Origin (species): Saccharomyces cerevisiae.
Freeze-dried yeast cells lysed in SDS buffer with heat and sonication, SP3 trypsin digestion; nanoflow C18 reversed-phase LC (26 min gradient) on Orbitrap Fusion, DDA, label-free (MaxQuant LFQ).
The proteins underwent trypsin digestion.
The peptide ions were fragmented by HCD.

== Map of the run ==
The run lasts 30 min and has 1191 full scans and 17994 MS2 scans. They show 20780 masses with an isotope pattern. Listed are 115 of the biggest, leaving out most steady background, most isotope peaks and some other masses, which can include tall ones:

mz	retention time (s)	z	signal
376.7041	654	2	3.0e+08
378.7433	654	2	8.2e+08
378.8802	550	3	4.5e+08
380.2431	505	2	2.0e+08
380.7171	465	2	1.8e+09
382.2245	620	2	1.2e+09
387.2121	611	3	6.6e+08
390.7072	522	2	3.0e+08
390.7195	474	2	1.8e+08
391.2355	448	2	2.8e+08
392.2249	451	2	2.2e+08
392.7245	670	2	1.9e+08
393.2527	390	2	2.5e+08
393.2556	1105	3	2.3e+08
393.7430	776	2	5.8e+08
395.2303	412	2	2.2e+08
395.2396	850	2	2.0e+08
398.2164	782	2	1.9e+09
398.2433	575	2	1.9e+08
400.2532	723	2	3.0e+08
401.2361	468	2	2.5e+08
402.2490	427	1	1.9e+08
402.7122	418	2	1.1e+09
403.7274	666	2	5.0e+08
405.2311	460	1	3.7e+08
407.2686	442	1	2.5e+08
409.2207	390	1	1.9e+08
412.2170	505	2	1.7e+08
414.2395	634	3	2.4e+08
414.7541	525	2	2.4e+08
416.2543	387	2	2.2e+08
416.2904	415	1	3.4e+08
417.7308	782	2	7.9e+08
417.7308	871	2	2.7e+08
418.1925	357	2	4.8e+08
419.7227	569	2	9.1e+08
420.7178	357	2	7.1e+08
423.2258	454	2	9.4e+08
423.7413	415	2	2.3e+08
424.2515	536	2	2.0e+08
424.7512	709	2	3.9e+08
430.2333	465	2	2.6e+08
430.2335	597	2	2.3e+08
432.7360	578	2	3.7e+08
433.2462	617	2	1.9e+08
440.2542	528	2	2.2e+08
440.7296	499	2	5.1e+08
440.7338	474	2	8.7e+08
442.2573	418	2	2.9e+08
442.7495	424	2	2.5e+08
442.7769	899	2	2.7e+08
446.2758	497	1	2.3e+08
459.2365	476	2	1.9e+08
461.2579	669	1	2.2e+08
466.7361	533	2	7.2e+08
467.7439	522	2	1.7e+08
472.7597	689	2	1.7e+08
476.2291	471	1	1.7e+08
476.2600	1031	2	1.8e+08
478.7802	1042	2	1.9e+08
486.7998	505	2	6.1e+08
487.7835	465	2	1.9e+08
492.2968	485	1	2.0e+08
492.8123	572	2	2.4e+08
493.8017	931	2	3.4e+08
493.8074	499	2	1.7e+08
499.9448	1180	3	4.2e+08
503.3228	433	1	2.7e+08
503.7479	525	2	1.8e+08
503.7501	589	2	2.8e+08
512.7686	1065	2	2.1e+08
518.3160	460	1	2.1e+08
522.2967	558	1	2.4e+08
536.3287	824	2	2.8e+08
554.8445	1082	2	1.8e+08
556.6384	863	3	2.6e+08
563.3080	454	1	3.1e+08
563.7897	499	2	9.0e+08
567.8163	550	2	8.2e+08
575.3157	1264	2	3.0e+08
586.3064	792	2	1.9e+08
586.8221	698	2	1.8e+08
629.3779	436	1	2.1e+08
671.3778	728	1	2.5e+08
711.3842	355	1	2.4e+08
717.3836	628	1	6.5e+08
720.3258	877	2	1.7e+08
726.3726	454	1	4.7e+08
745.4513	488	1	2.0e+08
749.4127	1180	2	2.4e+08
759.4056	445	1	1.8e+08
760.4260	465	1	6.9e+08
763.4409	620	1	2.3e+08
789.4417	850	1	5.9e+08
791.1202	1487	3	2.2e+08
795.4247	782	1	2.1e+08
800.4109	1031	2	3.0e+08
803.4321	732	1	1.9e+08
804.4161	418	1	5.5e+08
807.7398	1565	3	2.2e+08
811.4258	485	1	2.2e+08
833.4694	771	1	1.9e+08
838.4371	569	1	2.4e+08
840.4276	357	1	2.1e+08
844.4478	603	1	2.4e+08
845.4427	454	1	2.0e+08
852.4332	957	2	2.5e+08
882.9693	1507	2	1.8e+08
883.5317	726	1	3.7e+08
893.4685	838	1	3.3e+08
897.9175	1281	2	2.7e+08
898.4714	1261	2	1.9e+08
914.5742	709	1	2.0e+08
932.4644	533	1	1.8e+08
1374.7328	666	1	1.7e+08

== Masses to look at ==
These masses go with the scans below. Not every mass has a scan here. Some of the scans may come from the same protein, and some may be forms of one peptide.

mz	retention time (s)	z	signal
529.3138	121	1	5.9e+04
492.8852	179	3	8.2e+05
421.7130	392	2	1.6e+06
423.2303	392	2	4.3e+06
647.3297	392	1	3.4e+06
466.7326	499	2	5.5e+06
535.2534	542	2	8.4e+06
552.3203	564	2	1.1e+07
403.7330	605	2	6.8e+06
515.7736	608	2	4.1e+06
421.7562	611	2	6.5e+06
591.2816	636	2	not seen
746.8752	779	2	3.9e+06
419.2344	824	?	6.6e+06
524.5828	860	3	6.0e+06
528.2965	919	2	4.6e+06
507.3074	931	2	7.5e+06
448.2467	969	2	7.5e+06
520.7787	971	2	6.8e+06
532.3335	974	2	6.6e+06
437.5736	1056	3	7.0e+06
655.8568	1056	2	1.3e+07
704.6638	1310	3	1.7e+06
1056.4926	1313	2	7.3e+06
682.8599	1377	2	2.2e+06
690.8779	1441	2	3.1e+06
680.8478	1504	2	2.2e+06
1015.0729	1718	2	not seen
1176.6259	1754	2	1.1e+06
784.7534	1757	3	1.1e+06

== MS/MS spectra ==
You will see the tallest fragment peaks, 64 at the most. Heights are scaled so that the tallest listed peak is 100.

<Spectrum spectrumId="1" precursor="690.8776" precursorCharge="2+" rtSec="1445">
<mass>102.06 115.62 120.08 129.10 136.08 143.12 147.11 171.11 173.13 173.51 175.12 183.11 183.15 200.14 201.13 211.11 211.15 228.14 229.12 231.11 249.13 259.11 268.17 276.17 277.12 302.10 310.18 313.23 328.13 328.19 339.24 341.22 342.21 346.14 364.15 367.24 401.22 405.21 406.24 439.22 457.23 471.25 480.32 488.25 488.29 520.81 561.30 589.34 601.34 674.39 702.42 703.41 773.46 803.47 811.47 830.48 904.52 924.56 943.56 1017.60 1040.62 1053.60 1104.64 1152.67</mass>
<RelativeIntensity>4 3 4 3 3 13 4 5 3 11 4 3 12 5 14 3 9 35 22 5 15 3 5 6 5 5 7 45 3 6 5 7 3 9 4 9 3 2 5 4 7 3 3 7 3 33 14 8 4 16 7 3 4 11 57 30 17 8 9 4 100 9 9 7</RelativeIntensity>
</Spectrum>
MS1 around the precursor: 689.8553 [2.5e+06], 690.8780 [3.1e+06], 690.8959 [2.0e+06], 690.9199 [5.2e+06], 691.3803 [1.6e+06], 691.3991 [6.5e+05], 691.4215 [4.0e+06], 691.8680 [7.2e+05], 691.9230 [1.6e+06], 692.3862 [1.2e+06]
Best hit: EFSLTTLTNNIK
ID confidence: almost certain, 99%
Explained peaks: 102.06: a1, 120.08: immonium F, 129.10: y1-H2O, 147.11: y1, 249.13: a2, 259.11: b2-H2O, 277.12: b2, 346.14: b3-H2O, 364.15: b3, 488.29: y4, 589.34: y5, 702.42: y6, 803.47: y7, 904.52: y8, 1017.60: y9, 1104.64: y10

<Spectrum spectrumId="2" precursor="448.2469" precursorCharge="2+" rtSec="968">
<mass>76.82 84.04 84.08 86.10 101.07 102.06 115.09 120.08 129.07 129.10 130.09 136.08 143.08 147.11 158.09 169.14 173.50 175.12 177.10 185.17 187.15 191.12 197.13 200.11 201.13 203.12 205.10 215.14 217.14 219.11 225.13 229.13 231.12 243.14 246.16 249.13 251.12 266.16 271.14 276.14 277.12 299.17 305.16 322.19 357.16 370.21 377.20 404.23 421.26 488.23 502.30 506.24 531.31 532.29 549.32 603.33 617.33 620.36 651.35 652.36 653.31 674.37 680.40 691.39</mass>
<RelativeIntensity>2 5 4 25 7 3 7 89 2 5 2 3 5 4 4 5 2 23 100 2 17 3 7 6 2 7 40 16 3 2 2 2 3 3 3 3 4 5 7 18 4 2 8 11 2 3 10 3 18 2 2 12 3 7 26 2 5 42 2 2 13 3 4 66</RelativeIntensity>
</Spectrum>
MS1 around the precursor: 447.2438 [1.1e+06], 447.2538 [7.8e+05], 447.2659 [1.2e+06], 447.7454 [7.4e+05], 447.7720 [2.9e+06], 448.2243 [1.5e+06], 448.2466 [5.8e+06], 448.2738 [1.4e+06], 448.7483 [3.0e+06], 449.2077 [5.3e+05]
Best hit: GFAAQVFR
ID confidence: almost certain, 99%
Explained peaks: 84.04: immonium Q-NH3, 101.07: immonium Q, 115.09: int. AA-CO, 120.08: immonium F, 143.08: int. AA, 158.09: y1-NH3, 175.12: y1, 177.10: a2, 191.12: int. FA-CO, 200.11: int. AQ, 205.10: b2, 219.11: int. FA, 271.14: int. AAQ, 276.14: b3, 299.17: int. AQV, 305.16: y2-NH3, 322.19: y2, 370.21: int. AAQV, 404.23: y3-NH3, 421.26: y3, 531.31: y4-H2O, 532.29: y4-NH3, 549.32: y4, 603.33: y5-NH3, 620.36: y5, 674.37: y6-NH3, 691.39: y6

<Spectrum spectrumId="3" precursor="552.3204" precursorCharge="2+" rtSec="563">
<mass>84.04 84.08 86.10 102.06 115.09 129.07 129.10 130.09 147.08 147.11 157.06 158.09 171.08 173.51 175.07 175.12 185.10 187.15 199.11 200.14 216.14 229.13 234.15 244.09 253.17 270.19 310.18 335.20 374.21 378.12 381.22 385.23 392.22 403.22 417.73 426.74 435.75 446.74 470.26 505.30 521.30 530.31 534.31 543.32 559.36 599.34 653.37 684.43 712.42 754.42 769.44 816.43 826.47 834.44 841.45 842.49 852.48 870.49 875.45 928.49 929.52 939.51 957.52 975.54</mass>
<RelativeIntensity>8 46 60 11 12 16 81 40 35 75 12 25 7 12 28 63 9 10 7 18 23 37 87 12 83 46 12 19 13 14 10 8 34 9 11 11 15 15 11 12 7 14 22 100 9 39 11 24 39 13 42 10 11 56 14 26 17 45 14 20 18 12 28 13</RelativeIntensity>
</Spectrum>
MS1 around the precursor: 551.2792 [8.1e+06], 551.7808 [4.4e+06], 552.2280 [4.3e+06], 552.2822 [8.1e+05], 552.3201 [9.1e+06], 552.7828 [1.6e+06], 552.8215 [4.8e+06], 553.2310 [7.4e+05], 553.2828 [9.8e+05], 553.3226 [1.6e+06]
Best hit: unassigned

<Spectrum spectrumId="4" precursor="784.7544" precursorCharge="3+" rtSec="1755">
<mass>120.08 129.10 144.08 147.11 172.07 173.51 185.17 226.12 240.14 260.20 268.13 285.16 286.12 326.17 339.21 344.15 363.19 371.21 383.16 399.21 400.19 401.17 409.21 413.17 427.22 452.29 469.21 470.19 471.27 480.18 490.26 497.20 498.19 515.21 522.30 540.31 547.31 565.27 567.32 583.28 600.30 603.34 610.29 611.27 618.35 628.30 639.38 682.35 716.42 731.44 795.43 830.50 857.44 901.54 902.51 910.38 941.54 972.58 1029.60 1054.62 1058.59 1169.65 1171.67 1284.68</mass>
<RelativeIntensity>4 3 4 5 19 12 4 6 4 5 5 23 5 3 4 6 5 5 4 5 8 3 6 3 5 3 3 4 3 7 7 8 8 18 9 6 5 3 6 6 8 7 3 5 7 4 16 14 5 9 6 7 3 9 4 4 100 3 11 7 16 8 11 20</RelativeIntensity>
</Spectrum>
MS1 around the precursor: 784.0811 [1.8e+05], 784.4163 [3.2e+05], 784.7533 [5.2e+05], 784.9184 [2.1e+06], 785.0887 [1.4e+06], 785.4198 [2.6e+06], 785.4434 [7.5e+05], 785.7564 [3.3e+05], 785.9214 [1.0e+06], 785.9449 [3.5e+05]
Best hit: DPITIVPAEDGSGAGAAVIAALSEK
ID confidence: almost certain, 99%
Explained peaks: 129.10: y1-H2O, 147.11: y1, 326.17: b3, 363.19: y3, 409.21: b4-H2O, 413.17: int. PAED, 427.22: b4, 470.19: int. PAEDG, 522.30: b5-H2O, 540.31: b5, 547.31: y5, 618.35: y6, 639.38: b6, 731.44: y7, 830.50: y8, 857.44: y19^2, 901.54: y9, 972.58: y10, 1029.60: y11

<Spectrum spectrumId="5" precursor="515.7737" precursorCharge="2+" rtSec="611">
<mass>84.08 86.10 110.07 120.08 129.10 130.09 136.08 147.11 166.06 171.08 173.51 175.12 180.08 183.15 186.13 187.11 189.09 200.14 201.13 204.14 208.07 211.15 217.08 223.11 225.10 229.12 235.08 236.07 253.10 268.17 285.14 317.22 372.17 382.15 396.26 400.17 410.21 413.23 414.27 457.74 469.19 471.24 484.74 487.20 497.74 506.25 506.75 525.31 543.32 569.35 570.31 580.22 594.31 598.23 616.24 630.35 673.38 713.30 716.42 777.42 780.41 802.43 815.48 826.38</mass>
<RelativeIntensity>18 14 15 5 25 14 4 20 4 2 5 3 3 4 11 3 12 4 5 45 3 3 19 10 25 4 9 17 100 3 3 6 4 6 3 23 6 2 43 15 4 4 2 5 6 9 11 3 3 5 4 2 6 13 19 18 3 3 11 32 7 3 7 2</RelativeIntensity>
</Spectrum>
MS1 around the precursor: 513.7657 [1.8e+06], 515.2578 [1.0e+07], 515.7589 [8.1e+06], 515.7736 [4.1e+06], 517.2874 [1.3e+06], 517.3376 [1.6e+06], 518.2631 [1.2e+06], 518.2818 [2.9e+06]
Best hit: VEEFITHR
ID confidence: highly likely, 90%
Explained peaks: 86.10: immonium L/I, 110.07: immonium H, 120.08: immonium F, 175.12: y1, 201.13: a2, 229.12: b2, 413.23: y3, 673.38: y5, 802.43: y6
Likely interfering peptide: DHFSEPLGK [z=2] - 147.11: y1, 204.14: y2, 253.10: b2, 317.22: y3, 400.17: b3, 414.27: y4, 487.20: b4, 543.32: y5, 616.24: b5, 630.35: y6, 713.30: b6, 777.42: y7, 826.38: b7

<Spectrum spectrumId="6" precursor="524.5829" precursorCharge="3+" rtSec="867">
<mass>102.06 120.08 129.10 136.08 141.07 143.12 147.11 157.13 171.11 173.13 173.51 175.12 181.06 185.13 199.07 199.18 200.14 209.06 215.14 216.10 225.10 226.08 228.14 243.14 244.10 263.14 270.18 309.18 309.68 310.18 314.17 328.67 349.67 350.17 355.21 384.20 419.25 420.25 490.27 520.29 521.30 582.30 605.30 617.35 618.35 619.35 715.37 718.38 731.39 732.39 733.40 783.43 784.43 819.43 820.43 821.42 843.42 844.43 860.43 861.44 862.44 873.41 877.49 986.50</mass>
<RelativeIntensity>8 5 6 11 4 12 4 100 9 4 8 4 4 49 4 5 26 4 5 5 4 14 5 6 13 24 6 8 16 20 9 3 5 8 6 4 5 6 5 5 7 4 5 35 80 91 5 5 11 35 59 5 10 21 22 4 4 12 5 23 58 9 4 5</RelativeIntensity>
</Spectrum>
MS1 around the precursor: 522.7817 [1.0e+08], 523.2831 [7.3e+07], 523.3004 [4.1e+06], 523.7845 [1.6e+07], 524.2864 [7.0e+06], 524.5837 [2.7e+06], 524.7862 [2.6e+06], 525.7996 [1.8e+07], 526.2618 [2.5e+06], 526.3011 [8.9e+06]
Best hit: none found

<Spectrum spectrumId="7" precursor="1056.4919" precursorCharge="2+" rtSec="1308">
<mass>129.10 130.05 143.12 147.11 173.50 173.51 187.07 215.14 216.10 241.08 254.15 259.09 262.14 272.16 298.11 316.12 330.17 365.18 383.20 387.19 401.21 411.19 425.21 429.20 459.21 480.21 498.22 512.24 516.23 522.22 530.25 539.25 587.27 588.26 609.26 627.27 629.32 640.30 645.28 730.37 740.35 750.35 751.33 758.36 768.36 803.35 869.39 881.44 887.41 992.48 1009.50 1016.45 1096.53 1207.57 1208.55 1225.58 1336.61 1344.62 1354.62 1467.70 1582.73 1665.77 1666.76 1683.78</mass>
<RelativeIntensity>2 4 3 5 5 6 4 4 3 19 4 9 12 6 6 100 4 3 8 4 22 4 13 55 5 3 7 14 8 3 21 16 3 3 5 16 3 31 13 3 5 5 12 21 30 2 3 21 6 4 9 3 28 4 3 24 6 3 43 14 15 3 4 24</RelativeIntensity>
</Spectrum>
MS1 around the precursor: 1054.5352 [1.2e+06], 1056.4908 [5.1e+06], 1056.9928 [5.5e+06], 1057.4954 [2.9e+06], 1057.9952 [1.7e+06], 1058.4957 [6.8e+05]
Best hit: (+42.01)-SEGITDIEESQIQTNYDK
ID confidence: almost certain, 99%
Explained peaks: 129.10: y1-H2O, 130.05: b1, 147.11: y1, 187.07: int. EG, 215.14: int. IT, 216.10: int. SQ, 241.08: b2-H2O, 254.15: int. GIT-H2O, 259.09: b2, 262.14: y2, 272.16: int. GIT, 298.11: b3-H2O, 316.12: b3, 330.17: int. ITD, 387.19: int. GITD, 401.21: a4, 411.19: b4-H2O, 425.21: y3, 429.20: b4, 459.21: int. TDIE, 512.24: b5-H2O, 522.22: y4-NH3, 530.25: b5, 539.25: y4, 627.27: b6-H2O, 640.30: y5, 645.28: b6, 730.37: a7, 740.35: b7-H2O, 750.35: y6-H2O, 751.33: y6-NH3, 758.36: b7, 768.36: y6, 869.39: b8-H2O, 881.44: y7, 887.41: b8, 992.48: y8-NH3, 1009.50: y8, 1016.45: b9, 1096.53: y9, 1207.57: y10-H2O, 1208.55: y10-NH3, 1225.58: y10, 1336.61: y11-H2O, 1344.62: b12, 1354.62: y11, 1467.70: y12, 1582.73: y13, 1665.77: y14-H2O, 1666.76: y14-NH3, 1683.78: y14

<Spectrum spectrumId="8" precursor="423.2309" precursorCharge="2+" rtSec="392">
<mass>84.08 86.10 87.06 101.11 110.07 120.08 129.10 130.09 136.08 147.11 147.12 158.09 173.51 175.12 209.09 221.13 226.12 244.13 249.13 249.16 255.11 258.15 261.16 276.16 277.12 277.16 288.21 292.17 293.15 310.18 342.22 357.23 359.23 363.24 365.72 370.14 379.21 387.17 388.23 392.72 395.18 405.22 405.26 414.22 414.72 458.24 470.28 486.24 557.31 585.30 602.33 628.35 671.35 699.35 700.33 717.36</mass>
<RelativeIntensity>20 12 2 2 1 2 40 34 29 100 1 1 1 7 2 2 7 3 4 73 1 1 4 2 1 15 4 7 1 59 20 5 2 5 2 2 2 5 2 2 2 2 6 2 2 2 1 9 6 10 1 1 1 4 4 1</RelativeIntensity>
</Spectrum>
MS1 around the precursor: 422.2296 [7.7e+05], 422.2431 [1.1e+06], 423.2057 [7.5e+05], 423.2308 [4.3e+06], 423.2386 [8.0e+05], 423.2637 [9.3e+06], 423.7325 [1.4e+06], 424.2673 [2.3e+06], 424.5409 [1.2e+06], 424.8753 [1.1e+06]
Best hit: DRDVVNK
ID confidence: almost certain, 99%
Explained peaks: 84.08: immonium K-NH3, 87.06: immonium N, 101.11: immonium K, 129.10: y1-H2O, 130.09: y1-NH3, 147.11: y1, 244.13: y2-NH3, 255.11: b2-NH3, 261.16: y2, 293.15: b5^2, 342.22: y3-H2O, 365.72: y6^2, 370.14: b3-NH3, 387.17: b3, 414.22: prec-H2O^2, 414.72: prec-NH3^2, 458.24: a4, 470.28: int. RDVV, 486.24: b4, 557.31: a5, 585.30: b5, 671.35: a6, 699.35: b6

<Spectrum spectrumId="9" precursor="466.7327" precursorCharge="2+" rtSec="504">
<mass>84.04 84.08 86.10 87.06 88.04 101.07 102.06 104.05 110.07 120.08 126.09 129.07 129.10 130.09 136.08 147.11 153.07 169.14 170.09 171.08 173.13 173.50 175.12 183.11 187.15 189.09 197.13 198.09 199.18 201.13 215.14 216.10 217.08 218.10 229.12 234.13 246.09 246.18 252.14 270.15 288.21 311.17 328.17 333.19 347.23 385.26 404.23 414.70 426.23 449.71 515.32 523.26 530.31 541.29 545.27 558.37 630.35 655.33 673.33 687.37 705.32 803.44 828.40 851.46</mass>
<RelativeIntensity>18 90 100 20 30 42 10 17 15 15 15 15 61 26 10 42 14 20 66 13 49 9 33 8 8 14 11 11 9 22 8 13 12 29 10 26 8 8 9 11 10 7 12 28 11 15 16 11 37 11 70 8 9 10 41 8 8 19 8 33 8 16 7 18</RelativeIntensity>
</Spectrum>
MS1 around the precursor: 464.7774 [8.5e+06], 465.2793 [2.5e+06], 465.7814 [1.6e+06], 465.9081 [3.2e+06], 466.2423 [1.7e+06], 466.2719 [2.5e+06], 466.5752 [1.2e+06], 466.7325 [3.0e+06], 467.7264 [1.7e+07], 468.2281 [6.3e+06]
Best hit: NMGDPATVK
ID confidence: almost certain, 99%
Explained peaks: 84.08: immonium K-NH3, 87.06: a1, 88.04: immonium D, 104.05: immonium M, 129.10: y1-H2O, 130.09: y1-NH3, 147.11: y1, 201.13: y4-NH3^2, 218.10: a2, 246.09: b2, 246.18: y2, 252.14: int. PAT-H2O, 270.15: int. PAT, 347.23: y3, 515.32: y5, 630.35: y6, 687.37: y7
Likely interfering peptide: GASLSEPVNHASAR [z=3] - 129.07: b2, 175.12: y1, 216.10: b3, 333.19: y3, 404.23: y4, 541.29: y5, 655.33: y6, 851.46: y8

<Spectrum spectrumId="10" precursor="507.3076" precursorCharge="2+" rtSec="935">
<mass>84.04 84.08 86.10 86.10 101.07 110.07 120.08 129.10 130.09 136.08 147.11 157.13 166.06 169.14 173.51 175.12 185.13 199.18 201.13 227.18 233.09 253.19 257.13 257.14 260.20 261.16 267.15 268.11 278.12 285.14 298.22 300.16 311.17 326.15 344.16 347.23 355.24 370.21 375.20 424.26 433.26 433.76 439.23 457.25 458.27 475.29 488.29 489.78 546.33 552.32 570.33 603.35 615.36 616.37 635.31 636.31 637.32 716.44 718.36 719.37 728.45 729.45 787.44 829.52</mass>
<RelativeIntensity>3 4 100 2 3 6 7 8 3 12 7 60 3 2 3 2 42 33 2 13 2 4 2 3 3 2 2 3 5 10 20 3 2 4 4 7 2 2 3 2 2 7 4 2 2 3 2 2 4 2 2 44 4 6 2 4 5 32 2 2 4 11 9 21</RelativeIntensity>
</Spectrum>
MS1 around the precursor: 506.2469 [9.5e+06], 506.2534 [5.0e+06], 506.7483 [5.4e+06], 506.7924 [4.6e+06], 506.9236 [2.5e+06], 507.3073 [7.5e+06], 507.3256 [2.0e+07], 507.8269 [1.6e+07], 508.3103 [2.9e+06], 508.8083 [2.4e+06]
Best hit: IIAIDINNK
ID confidence: almost certain, 99%
Explained peaks: 84.08: immonium K-NH3, 86.10: immonium L/I, 129.10: y1-H2O, 130.09: y1-NH3, 147.11: y1, 199.18: a2, 227.18: b2, 261.16: y2, 298.22: b3, 300.16: int. AID, 375.20: y3, 488.29: y4, 787.44: y7

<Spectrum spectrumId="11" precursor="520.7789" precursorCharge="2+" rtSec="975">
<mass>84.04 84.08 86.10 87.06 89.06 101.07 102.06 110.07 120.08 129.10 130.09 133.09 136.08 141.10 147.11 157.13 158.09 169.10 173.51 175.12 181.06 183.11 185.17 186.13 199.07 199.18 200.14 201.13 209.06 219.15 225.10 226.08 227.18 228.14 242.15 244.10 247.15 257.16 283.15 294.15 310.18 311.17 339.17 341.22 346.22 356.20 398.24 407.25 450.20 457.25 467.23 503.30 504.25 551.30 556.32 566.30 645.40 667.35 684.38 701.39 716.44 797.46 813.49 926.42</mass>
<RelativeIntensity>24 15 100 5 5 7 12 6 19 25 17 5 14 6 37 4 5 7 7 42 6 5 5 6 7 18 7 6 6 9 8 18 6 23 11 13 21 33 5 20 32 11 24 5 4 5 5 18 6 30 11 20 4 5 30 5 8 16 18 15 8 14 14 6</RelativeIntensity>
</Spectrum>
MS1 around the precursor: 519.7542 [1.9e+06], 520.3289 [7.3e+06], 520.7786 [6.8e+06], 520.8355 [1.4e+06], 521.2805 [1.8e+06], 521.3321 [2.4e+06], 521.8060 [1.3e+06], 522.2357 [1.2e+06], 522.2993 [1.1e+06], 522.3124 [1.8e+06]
Best hit: ENLQVFYK
ID confidence: almost certain, 99%
Explained peaks: 84.04: immonium E-H2O, 84.08: immonium K-NH3, 86.10: immonium L/I, 87.06: immonium N, 101.07: immonium Q, 102.06: a1, 120.08: immonium F, 129.10: y1-H2O, 130.09: y1-NH3, 136.08: immonium Y, 147.11: y1, 200.14: int. NL-CO, 219.15: int. VF-CO, 226.08: b2-H2O, 228.14: int. NL, 242.15: int. LQ, 244.10: b2, 247.15: int. VF, 310.18: y2, 339.17: b3-H2O, 341.22: int. LQV, 356.20: int. NLQ, 457.25: y3, 467.23: b4-H2O, 556.32: y4, 566.30: b5-H2O, 667.35: y5-NH3, 684.38: y5, 797.46: y6

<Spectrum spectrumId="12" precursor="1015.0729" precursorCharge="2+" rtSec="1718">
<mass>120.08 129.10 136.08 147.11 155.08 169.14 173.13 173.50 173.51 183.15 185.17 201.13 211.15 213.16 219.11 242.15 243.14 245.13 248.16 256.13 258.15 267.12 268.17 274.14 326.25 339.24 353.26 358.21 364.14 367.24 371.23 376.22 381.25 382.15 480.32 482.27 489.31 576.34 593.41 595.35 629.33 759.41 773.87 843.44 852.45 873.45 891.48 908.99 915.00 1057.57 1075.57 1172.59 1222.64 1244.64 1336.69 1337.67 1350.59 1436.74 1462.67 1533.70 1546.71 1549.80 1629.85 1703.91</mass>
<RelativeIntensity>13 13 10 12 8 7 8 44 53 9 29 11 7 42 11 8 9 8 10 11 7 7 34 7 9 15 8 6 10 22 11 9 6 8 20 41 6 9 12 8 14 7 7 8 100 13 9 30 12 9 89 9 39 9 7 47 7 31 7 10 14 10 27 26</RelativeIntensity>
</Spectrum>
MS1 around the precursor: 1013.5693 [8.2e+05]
Best hit: LVLPGLVDFPSSEVSLQTK
ID confidence: almost certain, 99%
Explained peaks: 120.08: immonium F, 129.10: y1-H2O, 147.11: y1, 155.08: int. PG, 173.13: int. SL-CO, 183.15: int. LP-CO, 185.17: a2, 201.13: int. SL, 211.15: int. LP, 213.16: b2, 242.15: int. LQ, 245.13: int. FP, 248.16: y2, 268.17: int. LPG, 326.25: b3, 358.21: y3-H2O, 367.24: int. VLPG, 376.22: y3, 381.25: int. LPGL, 480.32: b5, 482.27: int. PGLVD, 489.31: y4, 576.34: y5, 593.41: b6, 629.33: int. PGLVDF, 843.44: y16-H2O^2, 852.45: y16^2, 891.48: y8, 908.99: y17^2, 1057.57: y10-H2O, 1075.57: y10, 1222.64: y11, 1337.67: y12, 1436.74: y13, 1703.91: y16

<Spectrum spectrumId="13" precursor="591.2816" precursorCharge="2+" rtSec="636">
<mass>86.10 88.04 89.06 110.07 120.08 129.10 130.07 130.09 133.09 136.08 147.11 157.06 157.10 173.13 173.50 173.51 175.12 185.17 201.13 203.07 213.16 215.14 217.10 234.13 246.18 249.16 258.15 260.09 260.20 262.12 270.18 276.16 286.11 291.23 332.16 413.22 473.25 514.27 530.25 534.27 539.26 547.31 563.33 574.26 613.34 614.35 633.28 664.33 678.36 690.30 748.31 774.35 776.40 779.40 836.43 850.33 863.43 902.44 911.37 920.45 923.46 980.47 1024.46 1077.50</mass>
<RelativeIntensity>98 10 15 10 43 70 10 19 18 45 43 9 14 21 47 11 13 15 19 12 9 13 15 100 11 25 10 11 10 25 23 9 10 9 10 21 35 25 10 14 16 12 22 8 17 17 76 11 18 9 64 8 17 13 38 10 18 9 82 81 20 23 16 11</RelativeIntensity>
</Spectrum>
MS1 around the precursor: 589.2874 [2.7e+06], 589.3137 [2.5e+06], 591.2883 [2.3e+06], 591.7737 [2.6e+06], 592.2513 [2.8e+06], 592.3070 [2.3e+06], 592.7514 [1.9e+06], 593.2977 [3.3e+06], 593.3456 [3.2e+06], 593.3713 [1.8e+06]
Best hit: SNGSGTMSDVVK
ID confidence: highly likely, 90%
Explained peaks: 88.04: immonium D, 129.10: y1-H2O, 130.09: y1-NH3, 147.11: y1, 246.18: y2, 539.26: y11-NH3^2, 547.31: y5, 678.36: y6, 779.40: y7, 836.43: y8, 923.46: y9, 980.47: y10, 1077.50: y11-NH3

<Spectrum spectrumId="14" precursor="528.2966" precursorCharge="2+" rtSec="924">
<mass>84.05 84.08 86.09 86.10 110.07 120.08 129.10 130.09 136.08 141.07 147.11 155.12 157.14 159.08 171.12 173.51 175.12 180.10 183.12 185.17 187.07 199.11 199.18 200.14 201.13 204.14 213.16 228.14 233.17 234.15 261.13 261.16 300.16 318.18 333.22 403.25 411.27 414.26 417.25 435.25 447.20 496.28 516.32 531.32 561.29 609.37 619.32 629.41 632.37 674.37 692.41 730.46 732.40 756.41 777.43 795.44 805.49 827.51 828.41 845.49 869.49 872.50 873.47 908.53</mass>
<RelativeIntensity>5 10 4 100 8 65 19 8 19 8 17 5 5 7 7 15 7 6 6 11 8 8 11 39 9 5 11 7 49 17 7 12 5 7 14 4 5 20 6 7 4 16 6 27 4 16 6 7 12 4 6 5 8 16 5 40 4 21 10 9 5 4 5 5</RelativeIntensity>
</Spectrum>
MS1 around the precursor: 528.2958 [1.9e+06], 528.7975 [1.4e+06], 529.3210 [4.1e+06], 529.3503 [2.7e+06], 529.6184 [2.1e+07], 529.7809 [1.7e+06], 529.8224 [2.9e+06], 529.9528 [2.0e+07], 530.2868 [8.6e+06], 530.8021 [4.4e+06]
Best hit: FLYTPTSVK
ID confidence: almost certain, 99%
Explained peaks: 84.08: immonium K-NH3, 86.10: immonium L/I, 120.08: immonium F, 129.10: y1-H2O, 130.09: y1-NH3, 136.08: immonium Y, 147.11: y1, 171.12: int. TP-CO, 199.11: int. TP, 233.17: a2, 261.16: b2, 300.16: int. TPT, 333.22: y3, 531.32: y5, 632.37: y6, 777.43: y7-H2O, 795.44: y7, 908.53: y8

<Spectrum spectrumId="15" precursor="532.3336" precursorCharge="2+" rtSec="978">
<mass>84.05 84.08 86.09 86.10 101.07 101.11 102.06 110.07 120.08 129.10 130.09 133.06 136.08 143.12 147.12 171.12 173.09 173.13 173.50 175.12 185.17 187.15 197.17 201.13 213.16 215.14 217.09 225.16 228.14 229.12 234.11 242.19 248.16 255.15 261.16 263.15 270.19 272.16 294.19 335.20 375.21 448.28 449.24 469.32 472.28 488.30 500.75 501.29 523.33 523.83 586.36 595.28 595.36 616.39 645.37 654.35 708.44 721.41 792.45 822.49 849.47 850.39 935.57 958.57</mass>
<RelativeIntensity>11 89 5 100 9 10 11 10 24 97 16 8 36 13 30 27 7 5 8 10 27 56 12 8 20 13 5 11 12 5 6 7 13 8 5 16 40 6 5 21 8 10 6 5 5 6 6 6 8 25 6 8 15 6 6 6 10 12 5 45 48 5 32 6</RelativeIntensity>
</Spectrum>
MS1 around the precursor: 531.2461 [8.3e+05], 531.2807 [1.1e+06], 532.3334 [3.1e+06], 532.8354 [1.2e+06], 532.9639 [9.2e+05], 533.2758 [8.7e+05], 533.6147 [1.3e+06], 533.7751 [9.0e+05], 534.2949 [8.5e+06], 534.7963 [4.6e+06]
Best hit: KLNLFLSTK
ID confidence: almost certain, 99%
Explained peaks: 84.08: immonium K-NH3, 86.10: immonium L/I, 101.11: a1, 120.08: immonium F, 129.10: y1-H2O, 130.09: y1-NH3, 147.12: y1, 225.16: b2-NH3, 242.19: b2, 248.16: y2, 335.20: y3, 375.21: int. NLF, 448.28: y4, 449.24: int. FLST, 469.32: b4, 488.30: int. LNLF, 523.33: prec-H2O^2, 523.83: prec-NH3^2, 595.36: y5, 616.39: b5, 708.44: y6, 822.49: y7, 935.57: y8

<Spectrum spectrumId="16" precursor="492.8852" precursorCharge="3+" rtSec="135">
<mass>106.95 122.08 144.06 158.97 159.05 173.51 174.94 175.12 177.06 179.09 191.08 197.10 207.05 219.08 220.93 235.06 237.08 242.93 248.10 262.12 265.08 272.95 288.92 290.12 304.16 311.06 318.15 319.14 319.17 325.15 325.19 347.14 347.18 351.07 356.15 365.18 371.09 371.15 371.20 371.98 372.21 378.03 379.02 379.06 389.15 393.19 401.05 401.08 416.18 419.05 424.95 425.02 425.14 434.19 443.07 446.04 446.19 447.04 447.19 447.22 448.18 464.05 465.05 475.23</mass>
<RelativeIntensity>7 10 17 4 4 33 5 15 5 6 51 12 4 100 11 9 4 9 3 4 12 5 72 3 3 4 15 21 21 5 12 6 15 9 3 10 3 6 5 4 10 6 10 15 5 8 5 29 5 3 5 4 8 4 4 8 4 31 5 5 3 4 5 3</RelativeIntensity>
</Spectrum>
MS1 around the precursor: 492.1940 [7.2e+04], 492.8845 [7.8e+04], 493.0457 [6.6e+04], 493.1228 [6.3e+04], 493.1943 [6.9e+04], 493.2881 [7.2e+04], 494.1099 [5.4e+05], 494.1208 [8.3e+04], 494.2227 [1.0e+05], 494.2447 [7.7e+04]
Best hit: no peptide assigned

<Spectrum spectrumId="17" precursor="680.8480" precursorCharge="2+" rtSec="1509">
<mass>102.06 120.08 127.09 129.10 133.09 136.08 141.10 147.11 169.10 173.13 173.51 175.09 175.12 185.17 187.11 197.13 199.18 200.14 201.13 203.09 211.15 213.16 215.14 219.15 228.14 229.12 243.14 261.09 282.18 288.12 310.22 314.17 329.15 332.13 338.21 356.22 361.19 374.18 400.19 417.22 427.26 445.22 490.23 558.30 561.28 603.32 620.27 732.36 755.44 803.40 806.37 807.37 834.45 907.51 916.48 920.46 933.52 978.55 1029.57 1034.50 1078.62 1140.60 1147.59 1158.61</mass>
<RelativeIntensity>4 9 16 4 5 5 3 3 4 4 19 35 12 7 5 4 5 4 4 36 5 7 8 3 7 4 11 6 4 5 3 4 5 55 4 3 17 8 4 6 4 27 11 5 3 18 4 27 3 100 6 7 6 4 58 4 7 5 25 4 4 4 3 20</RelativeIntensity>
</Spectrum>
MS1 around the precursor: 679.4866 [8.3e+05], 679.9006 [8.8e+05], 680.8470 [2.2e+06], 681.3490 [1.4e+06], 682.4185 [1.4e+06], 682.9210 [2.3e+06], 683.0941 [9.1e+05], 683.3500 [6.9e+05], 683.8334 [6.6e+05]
Best hit: AMELIAELEGER
ID confidence: almost certain, 99%
Explained peaks: 102.06: immonium E, 175.09: a2, 175.12: y1, 203.09: b2, 215.14: int. EL-CO, 243.14: int. EL, 261.09: int. ME, 314.17: int. IAE, 332.13: b3, 338.21: int. ELI-H2O, 356.22: int. ELI, 361.19: y3, 374.18: int. MEL, 417.22: a4, 427.26: int. ELIA, 445.22: b4, 490.23: y4, 558.30: b5, 603.32: y5, 732.36: y6, 803.40: y7, 916.48: y8, 1029.57: y9, 1140.60: y10-H2O, 1158.61: y10

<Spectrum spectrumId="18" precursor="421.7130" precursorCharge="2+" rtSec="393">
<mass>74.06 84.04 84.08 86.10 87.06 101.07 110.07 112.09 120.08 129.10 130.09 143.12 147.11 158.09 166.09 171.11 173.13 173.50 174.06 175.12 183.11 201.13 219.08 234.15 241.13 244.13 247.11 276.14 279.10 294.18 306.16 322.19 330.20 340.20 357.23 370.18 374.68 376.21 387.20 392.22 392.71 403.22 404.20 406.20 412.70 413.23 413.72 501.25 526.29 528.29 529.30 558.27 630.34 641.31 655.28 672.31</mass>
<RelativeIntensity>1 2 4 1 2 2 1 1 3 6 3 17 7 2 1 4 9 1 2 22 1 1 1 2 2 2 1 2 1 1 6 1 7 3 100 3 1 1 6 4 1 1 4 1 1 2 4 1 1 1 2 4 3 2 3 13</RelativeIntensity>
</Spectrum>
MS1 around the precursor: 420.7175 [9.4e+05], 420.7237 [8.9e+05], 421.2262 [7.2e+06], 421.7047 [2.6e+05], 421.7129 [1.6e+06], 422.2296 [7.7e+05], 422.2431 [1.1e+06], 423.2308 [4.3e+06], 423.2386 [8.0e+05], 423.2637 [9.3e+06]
Best hit: AVNGNPDR
ID confidence: almost certain, 99%
Explained peaks: 87.06: immonium N, 112.09: immonium R-NH3, 143.12: a2, 158.09: y1-NH3, 171.11: b2, 175.12: y1, 370.18: y3-NH3, 387.20: y3, 501.25: y4, 558.27: y5, 655.28: y6-NH3, 672.31: y6

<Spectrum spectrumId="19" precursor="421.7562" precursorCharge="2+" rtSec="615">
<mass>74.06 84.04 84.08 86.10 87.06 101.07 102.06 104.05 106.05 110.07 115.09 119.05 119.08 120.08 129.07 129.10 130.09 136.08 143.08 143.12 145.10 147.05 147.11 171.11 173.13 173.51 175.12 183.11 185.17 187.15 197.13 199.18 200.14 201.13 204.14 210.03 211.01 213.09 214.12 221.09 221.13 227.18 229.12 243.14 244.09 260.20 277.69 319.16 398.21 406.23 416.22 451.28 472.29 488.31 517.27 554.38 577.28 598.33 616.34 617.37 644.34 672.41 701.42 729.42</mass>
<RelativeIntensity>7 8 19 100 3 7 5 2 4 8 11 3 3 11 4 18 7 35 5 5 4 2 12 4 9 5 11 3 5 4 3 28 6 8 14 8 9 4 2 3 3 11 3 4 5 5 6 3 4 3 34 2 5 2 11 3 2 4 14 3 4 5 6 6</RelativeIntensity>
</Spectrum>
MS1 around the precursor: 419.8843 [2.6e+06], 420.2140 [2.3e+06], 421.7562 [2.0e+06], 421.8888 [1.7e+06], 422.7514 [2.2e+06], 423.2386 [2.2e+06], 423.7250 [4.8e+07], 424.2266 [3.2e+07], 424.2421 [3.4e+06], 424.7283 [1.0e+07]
Best hit: ILVTPDGK
ID confidence: almost certain, 99%
Explained peaks: 74.06: immonium T, 84.08: immonium K-NH3, 86.10: immonium L/I, 129.10: y1-H2O, 130.09: y1-NH3, 147.11: y1, 173.13: int. VT-CO, 183.11: int. VT-H2O, 199.18: a2, 201.13: int. VT, 204.14: y2, 213.09: int. PD, 227.18: b2, 319.16: y3, 398.21: y4-H2O, 416.22: y4, 517.27: y5, 598.33: y6-H2O, 616.34: y6, 729.42: y7

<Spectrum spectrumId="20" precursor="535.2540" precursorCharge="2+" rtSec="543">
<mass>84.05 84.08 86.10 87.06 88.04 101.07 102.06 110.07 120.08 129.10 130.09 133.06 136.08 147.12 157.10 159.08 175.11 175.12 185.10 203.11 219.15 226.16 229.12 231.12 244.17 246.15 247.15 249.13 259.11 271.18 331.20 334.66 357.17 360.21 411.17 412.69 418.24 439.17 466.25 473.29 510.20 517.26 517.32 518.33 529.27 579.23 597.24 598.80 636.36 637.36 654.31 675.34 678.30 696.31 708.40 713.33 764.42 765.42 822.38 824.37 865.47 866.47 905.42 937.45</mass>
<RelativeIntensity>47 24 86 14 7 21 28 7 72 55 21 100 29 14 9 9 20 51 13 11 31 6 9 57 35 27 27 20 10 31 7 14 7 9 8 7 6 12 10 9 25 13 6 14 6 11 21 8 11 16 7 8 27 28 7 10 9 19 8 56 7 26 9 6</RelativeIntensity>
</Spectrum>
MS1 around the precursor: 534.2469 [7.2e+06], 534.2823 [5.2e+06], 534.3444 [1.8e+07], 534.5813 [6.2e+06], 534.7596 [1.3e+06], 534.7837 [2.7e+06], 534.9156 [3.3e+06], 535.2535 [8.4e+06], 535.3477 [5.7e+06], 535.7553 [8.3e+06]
Best hit: unknown

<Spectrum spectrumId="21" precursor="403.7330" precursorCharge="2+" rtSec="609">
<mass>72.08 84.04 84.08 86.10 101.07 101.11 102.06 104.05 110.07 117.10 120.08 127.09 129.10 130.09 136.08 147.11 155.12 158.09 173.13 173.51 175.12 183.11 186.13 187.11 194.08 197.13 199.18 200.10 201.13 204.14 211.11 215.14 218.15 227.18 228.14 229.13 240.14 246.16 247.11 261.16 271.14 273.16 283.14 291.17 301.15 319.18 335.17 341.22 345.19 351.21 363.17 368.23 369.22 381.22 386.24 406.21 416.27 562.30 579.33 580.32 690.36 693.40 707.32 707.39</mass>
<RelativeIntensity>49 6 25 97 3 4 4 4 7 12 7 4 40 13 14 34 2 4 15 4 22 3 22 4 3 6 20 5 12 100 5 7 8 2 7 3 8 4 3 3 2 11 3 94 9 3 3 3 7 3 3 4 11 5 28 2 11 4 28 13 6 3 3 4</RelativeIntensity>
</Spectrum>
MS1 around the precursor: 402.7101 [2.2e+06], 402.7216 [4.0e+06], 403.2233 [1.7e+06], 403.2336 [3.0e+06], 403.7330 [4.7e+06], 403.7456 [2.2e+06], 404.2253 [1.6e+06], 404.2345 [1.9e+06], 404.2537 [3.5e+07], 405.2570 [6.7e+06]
Best hit: VQYGLAR
ID confidence: almost certain, 99%
Explained peaks: 72.08: immonium V, 84.04: immonium Q-NH3, 86.10: immonium L/I, 101.07: immonium Q, 136.08: immonium Y, 158.09: y1-NH3, 175.12: y1, 211.11: b2-NH3, 228.14: b2, 229.13: y2-NH3, 246.16: y2, 416.27: y4, 562.30: y5-NH3, 579.33: y5, 690.36: y6-NH3, 707.39: y6

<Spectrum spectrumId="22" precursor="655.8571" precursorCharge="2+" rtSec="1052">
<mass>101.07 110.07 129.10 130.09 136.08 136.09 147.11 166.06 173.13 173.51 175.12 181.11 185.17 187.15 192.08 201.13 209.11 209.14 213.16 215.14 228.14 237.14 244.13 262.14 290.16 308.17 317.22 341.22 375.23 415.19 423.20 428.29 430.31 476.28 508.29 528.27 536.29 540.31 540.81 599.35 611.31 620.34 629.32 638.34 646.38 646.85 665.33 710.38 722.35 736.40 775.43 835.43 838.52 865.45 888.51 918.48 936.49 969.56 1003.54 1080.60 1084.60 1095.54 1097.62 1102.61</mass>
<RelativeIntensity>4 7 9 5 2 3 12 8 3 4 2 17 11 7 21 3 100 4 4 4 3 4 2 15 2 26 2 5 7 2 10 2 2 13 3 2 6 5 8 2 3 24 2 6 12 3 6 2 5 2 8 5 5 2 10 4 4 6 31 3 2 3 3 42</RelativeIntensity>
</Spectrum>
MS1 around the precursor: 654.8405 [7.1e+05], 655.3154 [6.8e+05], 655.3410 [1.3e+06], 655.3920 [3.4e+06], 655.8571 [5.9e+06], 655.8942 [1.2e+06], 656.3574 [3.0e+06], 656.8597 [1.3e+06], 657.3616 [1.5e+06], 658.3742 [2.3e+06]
Best hit: AHVDLEGLTLDK
ID confidence: almost certain, 99%
Explained peaks: 110.07: immonium H, 129.10: y1-H2O, 130.09: y1-NH3, 147.11: y1, 181.11: a2, 187.15: int. LT-CO, 209.11: b2, 209.14: int. HV-CO, 215.14: int. LT, 237.14: int. HV, 244.13: y2-H2O, 262.14: y2, 290.16: b3-H2O, 308.17: b3, 375.23: y3, 415.19: int. DLEG, 423.20: b4, 476.28: y4, 508.29: a5, 536.29: b5, 620.34: y11^2, 646.38: y6, 646.85: prec-H2O^2, 665.33: b6, 722.35: b7, 775.43: y7, 835.43: b8, 888.51: y8, 918.48: b9-H2O, 936.49: b9, 1003.54: y9, 1084.60: y10-H2O, 1102.61: y10
Likely interfering peptide: IVQMGTHILGIK [z=2] - 213.16: b2, 317.22: y3, 341.22: b3, 430.31: y4, 838.52: y8, 969.56: y9, 1097.62: y10

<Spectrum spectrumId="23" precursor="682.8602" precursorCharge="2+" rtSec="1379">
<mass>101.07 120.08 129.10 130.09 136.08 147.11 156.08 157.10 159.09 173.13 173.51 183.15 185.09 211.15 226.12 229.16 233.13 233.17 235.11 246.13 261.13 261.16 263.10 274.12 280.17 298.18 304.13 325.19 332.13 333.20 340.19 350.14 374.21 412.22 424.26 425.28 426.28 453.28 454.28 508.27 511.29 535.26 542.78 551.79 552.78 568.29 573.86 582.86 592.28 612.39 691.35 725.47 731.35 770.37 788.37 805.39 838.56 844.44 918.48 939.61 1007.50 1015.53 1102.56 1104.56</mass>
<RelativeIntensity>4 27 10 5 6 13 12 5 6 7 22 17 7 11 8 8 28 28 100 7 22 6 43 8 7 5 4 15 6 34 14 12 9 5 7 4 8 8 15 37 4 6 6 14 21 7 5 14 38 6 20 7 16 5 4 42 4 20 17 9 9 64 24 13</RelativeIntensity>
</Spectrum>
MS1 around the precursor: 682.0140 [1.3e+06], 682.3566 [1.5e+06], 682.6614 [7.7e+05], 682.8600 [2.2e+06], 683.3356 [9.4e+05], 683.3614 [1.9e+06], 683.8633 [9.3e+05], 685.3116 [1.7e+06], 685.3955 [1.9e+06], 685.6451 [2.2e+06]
Best hit: FIPYLYNGLQH
ID confidence: highly likely, 90%
Explained peaks: 101.07: immonium Q, 120.08: immonium F, 136.08: immonium Y, 156.08: y1, 233.17: a2, 261.16: b2, 552.78: y9^2, 568.29: y5, 731.35: y6, 844.44: y7, 1007.50: y8, 1104.56: y9

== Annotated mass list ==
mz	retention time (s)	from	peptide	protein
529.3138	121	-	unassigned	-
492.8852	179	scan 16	unassigned	-
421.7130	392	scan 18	AVNGNPDR	NPT1
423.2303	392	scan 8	DRDVVNK	APE2
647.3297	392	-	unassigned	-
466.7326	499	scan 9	NMGDPATVK	NPT1
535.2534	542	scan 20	unassigned	-
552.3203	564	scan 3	unassigned	-
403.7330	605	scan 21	VQYGLAR	ABP1
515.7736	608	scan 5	VEEFITHR	SFA1
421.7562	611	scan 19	ILVTPDGK	IDP1
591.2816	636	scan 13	SNGSGTMSDVVK	PRB1
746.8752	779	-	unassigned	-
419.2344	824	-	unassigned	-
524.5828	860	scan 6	unassigned	-
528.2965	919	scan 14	FLYTPTSVK	TCB3
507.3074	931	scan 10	IIAIDINNK	SFA1
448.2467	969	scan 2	GFAAQVFR	OAC1
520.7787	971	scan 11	ENLQVFYK	ALA1
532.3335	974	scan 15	KLNLFLSTK	IDP1
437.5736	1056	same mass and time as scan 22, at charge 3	AHVDLEGLTLDK	ARG1
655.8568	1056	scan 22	AHVDLEGLTLDK	ARG1
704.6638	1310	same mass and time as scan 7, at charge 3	(+42.01)-SEGITDIEESQIQTNYDK	TIF1
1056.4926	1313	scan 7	(+42.01)-SEGITDIEESQIQTNYDK	TIF1
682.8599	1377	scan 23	FIPYLYNGLQH	IMD3 (or a close relative)
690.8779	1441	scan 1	EFSLTTLTNNIK	CIC1
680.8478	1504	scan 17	AMELIAELEGER	TRP2
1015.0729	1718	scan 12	LVLPGLVDFPSSEVSLQTK	IMD3
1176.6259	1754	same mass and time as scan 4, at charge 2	DPITIVPAEDGSGAGAAVIAALSEK	HXK1
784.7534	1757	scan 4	DPITIVPAEDGSGAGAAVIAALSEK	HXK1

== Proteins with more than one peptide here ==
- Scans 5 and 10: 2 peptides of S-(hydroxymethyl)glutathione dehydrogenase (SFA1, P32771). These scans cover residues 224-232 and 350-357 of its 386 residues.
- Scans 9 and 18: 2 peptides of Nicotinate phosphoribosyltransferase (NPT1, P39683). These scans cover residues 198-205 and 398-406 of its 429 residues.
- Scans 12 and 23: 2 peptides of Inosine-5'-monophosphate dehydrogenase 3 (IMD3, P50095). These scans cover residues 43-61 and 464-474 of its 523 residues. 1 of the peptides could also come from a close relative.
- Scans 15 and 19: 2 peptides of Isocitrate dehydrogenase [NADP], mitochondrial (IDP1, P21954). These scans cover residues 221-229 and 311-318 of its 428 residues.